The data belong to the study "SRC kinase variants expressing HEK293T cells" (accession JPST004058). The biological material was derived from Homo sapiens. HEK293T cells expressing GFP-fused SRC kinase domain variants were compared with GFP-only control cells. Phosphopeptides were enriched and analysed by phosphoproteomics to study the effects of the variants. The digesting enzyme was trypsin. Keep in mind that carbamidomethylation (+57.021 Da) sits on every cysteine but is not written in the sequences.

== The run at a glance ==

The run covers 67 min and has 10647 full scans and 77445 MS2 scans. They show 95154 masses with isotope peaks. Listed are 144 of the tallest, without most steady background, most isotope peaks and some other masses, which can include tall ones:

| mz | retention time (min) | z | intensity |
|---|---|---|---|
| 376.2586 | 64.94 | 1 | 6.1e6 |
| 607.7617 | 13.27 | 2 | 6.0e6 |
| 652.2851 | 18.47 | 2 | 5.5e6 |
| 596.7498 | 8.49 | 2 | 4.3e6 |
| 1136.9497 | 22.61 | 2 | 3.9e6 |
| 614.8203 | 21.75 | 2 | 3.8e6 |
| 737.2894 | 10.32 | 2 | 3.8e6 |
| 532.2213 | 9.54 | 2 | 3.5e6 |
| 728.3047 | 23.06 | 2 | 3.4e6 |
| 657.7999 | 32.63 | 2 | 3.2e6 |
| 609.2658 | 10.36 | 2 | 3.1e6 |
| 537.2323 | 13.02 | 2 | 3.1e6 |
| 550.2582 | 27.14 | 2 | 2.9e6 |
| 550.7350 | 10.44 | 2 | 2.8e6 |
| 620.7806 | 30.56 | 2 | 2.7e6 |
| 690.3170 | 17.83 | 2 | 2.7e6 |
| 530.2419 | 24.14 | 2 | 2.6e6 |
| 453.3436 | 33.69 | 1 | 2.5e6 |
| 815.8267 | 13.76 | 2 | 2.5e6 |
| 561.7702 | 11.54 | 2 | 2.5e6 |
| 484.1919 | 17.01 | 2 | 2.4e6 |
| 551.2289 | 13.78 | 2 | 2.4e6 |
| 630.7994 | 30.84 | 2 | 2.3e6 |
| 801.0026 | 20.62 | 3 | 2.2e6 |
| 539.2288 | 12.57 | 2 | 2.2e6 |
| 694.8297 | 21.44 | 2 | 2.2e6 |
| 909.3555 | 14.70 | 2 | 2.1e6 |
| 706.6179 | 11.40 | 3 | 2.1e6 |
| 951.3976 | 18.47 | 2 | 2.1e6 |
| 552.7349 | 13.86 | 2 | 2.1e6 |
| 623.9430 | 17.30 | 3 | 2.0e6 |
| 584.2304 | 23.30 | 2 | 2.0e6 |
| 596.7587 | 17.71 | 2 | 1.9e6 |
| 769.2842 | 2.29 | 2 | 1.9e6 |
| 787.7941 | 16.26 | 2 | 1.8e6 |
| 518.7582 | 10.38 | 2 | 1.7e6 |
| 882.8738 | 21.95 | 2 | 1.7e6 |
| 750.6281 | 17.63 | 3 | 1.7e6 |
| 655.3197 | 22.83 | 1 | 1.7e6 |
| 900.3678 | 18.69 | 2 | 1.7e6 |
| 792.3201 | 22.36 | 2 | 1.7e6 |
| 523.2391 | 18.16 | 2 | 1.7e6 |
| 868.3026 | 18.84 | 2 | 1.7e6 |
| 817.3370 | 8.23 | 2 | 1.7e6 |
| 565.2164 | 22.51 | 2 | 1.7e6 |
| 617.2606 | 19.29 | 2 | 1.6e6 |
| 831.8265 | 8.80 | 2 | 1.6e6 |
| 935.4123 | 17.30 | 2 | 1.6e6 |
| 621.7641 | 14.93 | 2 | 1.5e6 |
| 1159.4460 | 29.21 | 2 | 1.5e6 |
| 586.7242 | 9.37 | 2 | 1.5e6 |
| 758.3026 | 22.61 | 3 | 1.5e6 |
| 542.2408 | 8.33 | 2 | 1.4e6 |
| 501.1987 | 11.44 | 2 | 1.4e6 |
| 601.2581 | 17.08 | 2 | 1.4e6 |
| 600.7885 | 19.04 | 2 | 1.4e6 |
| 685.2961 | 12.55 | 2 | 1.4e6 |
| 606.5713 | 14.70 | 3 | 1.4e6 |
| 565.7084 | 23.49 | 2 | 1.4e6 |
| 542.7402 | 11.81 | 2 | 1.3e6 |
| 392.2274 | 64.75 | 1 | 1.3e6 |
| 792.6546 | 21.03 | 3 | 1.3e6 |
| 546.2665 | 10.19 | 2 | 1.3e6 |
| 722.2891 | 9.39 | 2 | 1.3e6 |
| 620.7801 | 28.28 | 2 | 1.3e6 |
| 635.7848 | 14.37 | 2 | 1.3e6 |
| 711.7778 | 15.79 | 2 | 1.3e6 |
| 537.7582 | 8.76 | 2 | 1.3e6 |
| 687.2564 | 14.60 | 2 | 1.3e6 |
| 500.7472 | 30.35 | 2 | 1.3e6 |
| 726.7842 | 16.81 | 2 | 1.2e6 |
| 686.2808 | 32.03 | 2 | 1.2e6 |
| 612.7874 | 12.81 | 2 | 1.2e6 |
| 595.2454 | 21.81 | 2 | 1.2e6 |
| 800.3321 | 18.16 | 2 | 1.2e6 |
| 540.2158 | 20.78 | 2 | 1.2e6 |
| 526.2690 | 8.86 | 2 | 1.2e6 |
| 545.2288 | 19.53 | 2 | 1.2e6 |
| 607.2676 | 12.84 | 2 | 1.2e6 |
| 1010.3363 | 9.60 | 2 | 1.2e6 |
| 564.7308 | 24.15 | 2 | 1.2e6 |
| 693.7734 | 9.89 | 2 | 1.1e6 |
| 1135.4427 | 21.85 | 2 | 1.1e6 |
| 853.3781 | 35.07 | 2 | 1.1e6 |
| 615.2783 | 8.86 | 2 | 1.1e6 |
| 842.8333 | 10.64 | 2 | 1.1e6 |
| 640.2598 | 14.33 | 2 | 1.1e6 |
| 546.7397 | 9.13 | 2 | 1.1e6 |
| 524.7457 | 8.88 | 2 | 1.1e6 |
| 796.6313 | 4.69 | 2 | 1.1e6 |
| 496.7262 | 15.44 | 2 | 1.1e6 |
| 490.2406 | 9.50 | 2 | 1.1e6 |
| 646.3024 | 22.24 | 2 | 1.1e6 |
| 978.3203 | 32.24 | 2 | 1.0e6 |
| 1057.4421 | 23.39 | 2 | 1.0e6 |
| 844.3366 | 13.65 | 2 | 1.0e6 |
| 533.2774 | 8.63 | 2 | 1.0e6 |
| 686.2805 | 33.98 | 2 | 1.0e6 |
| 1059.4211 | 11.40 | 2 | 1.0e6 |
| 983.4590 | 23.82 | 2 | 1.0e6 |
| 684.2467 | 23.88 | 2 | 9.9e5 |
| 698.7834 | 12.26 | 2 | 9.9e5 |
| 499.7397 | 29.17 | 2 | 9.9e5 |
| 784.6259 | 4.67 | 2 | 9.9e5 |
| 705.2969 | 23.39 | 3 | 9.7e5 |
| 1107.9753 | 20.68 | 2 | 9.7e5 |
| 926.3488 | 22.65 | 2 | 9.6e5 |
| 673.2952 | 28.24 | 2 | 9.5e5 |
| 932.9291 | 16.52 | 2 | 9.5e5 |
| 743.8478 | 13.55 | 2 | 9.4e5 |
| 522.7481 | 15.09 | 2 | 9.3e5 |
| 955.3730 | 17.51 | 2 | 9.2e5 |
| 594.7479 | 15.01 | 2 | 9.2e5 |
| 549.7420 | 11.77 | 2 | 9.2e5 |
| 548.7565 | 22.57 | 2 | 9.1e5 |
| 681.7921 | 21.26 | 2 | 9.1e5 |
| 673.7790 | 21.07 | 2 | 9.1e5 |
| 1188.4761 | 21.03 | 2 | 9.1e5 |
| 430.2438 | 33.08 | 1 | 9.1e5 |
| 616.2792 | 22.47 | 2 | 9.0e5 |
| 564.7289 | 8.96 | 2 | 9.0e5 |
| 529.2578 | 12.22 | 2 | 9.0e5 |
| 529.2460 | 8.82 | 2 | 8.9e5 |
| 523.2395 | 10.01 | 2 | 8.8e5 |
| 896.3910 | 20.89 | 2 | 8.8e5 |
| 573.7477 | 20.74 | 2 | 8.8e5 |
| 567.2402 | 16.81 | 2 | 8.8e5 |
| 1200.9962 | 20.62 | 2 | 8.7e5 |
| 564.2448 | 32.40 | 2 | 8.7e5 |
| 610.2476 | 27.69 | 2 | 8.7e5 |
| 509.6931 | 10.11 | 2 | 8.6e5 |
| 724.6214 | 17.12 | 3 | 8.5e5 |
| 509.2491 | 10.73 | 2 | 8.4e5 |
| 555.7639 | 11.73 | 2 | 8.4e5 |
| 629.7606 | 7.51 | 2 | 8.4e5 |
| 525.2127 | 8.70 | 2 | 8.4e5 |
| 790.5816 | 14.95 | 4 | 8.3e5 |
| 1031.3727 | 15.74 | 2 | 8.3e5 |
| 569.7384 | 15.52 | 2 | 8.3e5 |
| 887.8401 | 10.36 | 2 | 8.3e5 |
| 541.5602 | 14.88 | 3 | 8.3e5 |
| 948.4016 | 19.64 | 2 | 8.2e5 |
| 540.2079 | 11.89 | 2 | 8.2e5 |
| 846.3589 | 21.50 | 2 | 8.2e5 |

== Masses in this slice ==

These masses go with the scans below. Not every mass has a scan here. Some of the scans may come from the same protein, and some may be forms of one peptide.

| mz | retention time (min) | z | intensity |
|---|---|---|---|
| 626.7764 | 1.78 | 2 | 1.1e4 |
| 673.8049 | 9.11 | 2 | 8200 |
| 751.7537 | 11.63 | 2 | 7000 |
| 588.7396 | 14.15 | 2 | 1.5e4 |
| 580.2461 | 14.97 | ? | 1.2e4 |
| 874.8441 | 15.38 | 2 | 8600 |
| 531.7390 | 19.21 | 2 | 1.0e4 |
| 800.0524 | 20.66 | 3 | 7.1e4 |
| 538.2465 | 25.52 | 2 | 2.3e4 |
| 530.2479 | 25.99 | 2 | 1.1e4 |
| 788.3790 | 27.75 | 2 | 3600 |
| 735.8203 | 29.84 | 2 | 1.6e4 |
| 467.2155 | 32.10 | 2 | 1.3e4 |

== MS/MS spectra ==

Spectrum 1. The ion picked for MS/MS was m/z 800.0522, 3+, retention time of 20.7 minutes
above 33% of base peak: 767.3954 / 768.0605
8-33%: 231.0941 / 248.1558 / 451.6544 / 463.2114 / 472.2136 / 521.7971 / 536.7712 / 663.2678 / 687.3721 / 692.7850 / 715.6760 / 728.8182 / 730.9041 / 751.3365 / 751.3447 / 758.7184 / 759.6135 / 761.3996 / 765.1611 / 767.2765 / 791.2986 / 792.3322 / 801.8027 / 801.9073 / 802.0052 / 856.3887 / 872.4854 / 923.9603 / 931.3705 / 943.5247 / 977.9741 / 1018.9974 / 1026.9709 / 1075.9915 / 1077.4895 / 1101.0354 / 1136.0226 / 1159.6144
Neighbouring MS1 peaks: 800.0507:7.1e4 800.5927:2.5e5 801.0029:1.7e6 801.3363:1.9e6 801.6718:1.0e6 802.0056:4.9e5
Sequence: KESKEEETS(ph)IDVAGKPNEVTK
Confidence in the match: doubtful
Alternatives: KES(ph)KEEETSIDVAGKPNEVTK (doubtful); KESKEEET(ph)SIDVAGKPNEVTK (doubtful)
The doubt is over which residue is modified.
Protein: Monocarboxylate transporter 1 (SLC16A1, P53985)
Interpreted peaks for the leading candidate: 767.3954 p-H3PO4+++, 521.7971 y10++, 872.4854 y8+, 687.3721 y6+, 943.5247 y9+, 472.2136 b8-H2O++, 1075.9915 b19++, 248.1558 y2+, 856.3887 b15++, 792.3322 b14++

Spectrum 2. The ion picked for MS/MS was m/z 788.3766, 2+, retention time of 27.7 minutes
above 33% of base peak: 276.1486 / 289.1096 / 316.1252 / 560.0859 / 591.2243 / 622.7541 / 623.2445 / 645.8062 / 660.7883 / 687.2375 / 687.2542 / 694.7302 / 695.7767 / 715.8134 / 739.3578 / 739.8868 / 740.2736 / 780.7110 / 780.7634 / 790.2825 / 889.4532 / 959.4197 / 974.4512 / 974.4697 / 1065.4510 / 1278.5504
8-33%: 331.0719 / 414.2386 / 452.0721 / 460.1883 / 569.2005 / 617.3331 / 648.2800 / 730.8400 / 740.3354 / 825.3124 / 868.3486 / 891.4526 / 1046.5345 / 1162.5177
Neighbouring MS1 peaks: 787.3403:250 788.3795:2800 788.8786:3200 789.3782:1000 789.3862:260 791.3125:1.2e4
Sequence: AVDKPPS(ph)PSPIEMK
Confidence in the match: tentative
Alternatives: AVDKPPSPS(ph)PIEMK (tentative)
The doubt is over which residue is modified.
Protein: BCL11 transcription factor A (BCL11A, Q9H165)
Interpreted peaks for the leading candidate: 959.4197 b9+, 645.8062 y11++, 1065.4510 y9+, 414.2386 b4+, 617.3331 y5+, 1162.5177 y10+

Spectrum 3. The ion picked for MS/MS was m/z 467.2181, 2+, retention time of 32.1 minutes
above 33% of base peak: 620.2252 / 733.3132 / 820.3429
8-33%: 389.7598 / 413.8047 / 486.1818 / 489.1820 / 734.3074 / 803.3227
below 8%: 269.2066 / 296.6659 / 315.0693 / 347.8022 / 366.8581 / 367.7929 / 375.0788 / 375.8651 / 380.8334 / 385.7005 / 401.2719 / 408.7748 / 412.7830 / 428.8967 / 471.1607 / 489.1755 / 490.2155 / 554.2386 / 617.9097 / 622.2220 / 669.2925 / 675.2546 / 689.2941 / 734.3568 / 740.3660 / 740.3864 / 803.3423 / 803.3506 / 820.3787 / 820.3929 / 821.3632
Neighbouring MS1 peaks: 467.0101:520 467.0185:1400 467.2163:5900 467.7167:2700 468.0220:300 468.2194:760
Sequence: LSLMY(ph)AR
Confidence in the match: confident
Alternatives: none in contention
Protein: DNA-dependent protein kinase catalytic subunit (PRKDC, P78527)
Interpreted peaks: 620.2252 y4+, 733.3132 y5+, 820.3429 y6+, 489.1820 y3+, 803.3227 y6-NH3+, 375.0788 MY(ph) internal

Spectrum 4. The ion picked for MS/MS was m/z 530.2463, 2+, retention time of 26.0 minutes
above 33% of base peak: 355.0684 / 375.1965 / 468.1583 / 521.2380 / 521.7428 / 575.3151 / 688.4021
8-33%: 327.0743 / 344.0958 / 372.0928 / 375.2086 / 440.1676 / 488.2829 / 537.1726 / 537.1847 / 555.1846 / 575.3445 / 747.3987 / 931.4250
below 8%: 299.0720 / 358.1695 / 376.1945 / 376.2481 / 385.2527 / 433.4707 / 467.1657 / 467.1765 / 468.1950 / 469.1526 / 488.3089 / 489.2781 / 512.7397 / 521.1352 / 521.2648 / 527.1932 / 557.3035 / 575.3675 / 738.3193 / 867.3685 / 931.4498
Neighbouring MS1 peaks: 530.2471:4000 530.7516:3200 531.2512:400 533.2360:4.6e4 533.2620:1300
Sequence: QY(ph)LSIAER
Confidence in the match: confident
Alternatives: none in contention
Protein: Homeobox protein MSX-2 (MSX2, P35548) (or a close relative)
Interpreted peaks: 575.3151 y5+, 521.7428 p-NH3++, 521.2380 p-H2O++, 688.4021 y6+, 355.0684 b2-NH3+, 468.1583 b3-NH3+, 375.1965 y3+, 488.2829 y4+, 555.1846 b4-NH3+, 344.0958 a2+, 372.0928 b2+, 931.4250 y7+, 738.3193 b6-H2O+, 557.3035 y5-H2O+, 867.3685 b7-H2O+, 467.1657 b3-H2O+, 358.1695 y3-NH3+

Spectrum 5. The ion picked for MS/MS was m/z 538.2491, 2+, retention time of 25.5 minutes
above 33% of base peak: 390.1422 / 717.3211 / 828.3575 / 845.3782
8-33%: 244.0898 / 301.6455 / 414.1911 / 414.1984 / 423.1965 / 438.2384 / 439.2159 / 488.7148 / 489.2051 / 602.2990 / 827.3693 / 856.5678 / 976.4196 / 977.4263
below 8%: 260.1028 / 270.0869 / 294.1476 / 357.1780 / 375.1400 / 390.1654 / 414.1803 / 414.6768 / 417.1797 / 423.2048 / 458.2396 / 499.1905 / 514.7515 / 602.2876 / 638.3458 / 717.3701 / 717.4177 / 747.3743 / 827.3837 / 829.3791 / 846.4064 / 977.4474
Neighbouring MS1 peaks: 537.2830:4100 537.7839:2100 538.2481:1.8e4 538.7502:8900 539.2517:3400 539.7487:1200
Sequence: VMQDIVY(ph)K
Confidence in the match: confident
Alternatives: none in contention
Protein: Polycomb group RING finger protein 1 (PCGF1, Q9BSM1)
Interpreted peaks: 828.3575 y6-NH3+, 717.3211 y5+, 845.3782 y6+, 390.1422 y2+, 602.2990 y4+, 414.1911 y6-H2O++, 423.1965 y6++, 489.2051 y3+, 827.3693 y6-H2O+, 976.4196 y7+, 488.7148 y7++, 301.6455 y4++, 357.1780 QDI internal, 414.6768 y6-NH3++

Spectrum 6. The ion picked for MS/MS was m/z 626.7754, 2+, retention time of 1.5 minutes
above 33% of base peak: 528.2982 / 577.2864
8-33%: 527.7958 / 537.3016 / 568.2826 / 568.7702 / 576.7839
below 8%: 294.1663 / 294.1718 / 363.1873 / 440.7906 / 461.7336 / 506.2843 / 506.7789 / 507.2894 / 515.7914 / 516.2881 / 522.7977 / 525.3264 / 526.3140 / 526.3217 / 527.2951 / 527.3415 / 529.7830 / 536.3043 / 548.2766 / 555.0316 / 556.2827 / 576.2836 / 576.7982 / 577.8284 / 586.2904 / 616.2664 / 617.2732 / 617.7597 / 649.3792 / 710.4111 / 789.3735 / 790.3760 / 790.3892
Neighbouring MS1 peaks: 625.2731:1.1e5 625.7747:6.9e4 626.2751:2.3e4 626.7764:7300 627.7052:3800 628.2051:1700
Sequence: no peptide assigned

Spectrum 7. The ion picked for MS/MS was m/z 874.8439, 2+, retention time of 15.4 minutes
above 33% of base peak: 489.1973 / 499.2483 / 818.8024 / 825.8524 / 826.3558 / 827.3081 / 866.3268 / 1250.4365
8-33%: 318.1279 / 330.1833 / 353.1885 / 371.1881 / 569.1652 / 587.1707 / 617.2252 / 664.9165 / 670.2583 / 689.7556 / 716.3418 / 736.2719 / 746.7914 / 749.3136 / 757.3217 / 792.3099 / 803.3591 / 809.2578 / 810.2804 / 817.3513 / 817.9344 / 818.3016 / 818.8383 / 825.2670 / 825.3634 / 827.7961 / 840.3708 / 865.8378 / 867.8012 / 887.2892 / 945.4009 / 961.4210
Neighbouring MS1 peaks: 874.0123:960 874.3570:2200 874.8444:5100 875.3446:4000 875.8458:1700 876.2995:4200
Sequence: EQLQPHENGEGNS(ph)ET
Confidence in the match: tentative
Alternatives: EQLQPHENGEGNSET(ph) (doubtful)
The doubt is over which residue is modified.
Protein: Integrin alpha-V (ITGAV, P06756)
Interpreted peaks for the leading candidate: 826.3558 p-H3PO4++ M+1, 825.8524 p-H3PO4++, 866.3268 p-NH3++, 499.2483 b4+, 1250.4365 y11+, 489.1973 y5-H3PO4+, 865.8378 p-H2O++, 689.7556 y12++, 353.1885 b3-H2O+, 587.1707 y5+, 569.1652 y5-H2O+, 887.2892 y8+, 371.1881 b3+, 716.3418 b6-NH3+, 318.1279 y3-H3PO4+

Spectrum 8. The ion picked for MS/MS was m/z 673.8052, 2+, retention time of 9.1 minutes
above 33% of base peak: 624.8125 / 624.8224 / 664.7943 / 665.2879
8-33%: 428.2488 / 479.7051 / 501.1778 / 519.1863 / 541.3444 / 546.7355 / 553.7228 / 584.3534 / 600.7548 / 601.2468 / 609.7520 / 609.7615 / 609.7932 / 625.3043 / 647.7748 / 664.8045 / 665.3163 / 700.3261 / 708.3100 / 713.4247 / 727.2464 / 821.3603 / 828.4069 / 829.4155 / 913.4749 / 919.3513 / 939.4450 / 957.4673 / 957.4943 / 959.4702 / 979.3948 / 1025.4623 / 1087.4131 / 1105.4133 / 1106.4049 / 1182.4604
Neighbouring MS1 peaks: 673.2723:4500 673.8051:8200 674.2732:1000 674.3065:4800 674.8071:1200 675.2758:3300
Sequence: no peptide assigned

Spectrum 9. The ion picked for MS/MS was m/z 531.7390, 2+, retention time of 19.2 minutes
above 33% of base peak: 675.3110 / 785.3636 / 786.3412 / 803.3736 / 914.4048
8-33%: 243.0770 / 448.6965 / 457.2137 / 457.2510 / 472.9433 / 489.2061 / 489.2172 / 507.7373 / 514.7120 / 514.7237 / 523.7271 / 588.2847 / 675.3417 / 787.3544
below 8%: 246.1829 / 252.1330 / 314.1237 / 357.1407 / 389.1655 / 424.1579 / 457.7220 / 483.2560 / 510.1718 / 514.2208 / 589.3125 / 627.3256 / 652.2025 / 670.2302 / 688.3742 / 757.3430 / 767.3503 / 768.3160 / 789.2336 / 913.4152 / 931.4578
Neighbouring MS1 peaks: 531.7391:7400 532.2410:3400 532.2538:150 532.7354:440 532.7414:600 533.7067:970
Sequence: MQQSVY(ph)VK
Confidence in the match: confident
Alternatives: none in contention
Protein: Kinectin (KTN1, Q86UP2)
Interpreted peaks: 675.3110 y5+, 786.3412 y6-NH3+, 785.3636 y6-H2O+, 803.3736 y6+, 914.4048 y7-NH3+, 457.2137 y7-H2O++, 489.2061 y3+, 588.2847 y4+, 243.0770 b2-NH3+, 913.4152 y7-H2O+, 246.1829 y2+

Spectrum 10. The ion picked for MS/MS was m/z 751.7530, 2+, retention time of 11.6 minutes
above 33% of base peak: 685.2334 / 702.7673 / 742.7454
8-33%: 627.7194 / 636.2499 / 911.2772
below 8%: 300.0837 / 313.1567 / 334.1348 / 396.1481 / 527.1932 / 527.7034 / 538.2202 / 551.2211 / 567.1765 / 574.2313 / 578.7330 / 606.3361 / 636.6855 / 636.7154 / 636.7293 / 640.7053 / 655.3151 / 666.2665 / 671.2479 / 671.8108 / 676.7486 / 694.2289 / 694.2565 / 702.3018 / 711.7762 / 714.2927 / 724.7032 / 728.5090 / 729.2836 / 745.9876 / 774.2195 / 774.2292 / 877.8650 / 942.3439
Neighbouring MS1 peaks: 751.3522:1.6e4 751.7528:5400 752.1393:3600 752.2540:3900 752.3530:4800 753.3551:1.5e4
Sequence: GFEEEHKDS(ph)DDD
Confidence in the match: confident
Alternatives: none in contention
Protein: Splicing factor 3B subunit 2 (SF3B2, Q13435)
Interpreted peaks: 702.7673 p-H3PO4++, 742.7454 p-H2O++, 685.2334 b11++, 627.7194 b10++, 911.2772 y7+, 636.2499 b11-H3PO4++, 640.7053 y10-H2O++, 729.2836 b6+, 942.3439 y8-H3PO4+, 396.1481 EEH internal, 774.2195 y6+, 578.7330 b10-H3PO4++

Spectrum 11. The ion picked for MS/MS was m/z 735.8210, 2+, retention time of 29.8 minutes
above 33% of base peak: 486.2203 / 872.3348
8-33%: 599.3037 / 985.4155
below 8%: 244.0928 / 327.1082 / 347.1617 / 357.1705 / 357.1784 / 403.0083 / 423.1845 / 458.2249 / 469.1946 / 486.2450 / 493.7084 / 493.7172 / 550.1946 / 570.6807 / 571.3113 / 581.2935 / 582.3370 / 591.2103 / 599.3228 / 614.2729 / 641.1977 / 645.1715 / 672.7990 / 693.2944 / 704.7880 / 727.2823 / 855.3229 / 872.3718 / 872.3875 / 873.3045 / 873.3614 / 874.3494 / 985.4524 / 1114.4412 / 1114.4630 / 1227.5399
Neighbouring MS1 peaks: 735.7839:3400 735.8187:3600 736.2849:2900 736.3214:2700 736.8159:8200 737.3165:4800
Sequence: NELEIPGQY(ph)DGR
Confidence in the match: fairly confident
Alternatives: none in contention
Protein: DNA-dependent protein kinase catalytic subunit (PRKDC, P78527)
Interpreted peaks: 872.3348 y7+, 486.2203 b4+, 599.3037 b5+, 985.4155 y8+, 357.1784 b3+, 581.2935 b5-H2O+, 458.2249 a4+, 614.2729 y10++, 1114.4630 y9+, 469.1946 b4-NH3+, 571.3113 a5+, 641.1977 PGQY(ph)D internal, 1227.5399 y10+, 244.0928 b2+

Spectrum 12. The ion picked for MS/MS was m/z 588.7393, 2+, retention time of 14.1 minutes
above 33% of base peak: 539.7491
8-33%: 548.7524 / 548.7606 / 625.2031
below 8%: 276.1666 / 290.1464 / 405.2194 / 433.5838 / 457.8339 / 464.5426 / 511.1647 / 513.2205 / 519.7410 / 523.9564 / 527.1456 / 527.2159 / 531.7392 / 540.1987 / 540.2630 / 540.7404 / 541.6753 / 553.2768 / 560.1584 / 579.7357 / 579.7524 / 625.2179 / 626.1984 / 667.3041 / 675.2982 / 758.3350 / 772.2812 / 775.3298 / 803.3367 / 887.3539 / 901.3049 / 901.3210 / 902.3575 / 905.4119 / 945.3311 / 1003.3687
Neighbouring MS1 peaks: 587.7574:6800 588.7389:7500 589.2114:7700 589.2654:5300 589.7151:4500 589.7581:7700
Sequence: RGS(ph)EDFETR
Confidence in the match: confident
Alternatives: none in contention
Protein: BCLAF1 and THRAP3 family member 3 (BCLAF3, A2AJT9)
Interpreted peaks: 539.7491 p-H3PO4++, 625.2031 b5+, 901.3049 b7+, 579.7357 p-H2O++, 667.3041 y5+, 772.2812 b6+, 527.2159 b5-H3PO4+, 276.1666 y2+, 803.3367 b7-H3PO4+, 945.3311 y7-H2O+

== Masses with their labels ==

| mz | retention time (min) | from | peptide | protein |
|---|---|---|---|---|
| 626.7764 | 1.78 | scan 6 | unlabelled | - |
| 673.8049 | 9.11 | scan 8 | unlabelled | - |
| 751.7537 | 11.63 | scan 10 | GFEEEHKDS(ph)DDD | SF3B2 |
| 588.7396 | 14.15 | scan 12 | RGS(ph)EDFETR | BCLAF3 |
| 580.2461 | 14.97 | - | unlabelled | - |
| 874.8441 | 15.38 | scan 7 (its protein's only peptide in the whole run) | EQLQPHENGEGNS(ph)ET (site uncertain) | ITGAV (rests on one peptide) |
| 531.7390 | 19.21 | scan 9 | MQQSVY(ph)VK | KTN1 |
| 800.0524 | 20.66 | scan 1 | KESKEEETS(ph)IDVAGKPNEVTK (site uncertain) | SLC16A1 |
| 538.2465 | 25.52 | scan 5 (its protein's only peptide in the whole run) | VMQDIVY(ph)K | PCGF1 (rests on one peptide) |
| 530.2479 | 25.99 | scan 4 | QY(ph)LSIAER | MSX2 (or a close relative) |
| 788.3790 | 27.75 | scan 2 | AVDKPPS(ph)PSPIEMK (site uncertain) | BCL11A |
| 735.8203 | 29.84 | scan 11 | NELEIPGQY(ph)DGR | PRKDC |
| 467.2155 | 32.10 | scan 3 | LSLMY(ph)AR | PRKDC |

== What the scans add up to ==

- Scans 3 and 11: 2 peptides of DNA-dependent protein kinase catalytic subunit (PRKDC, P78527). These scans cover residues 2739-2745 and 3697-3708 of its 4128 residues.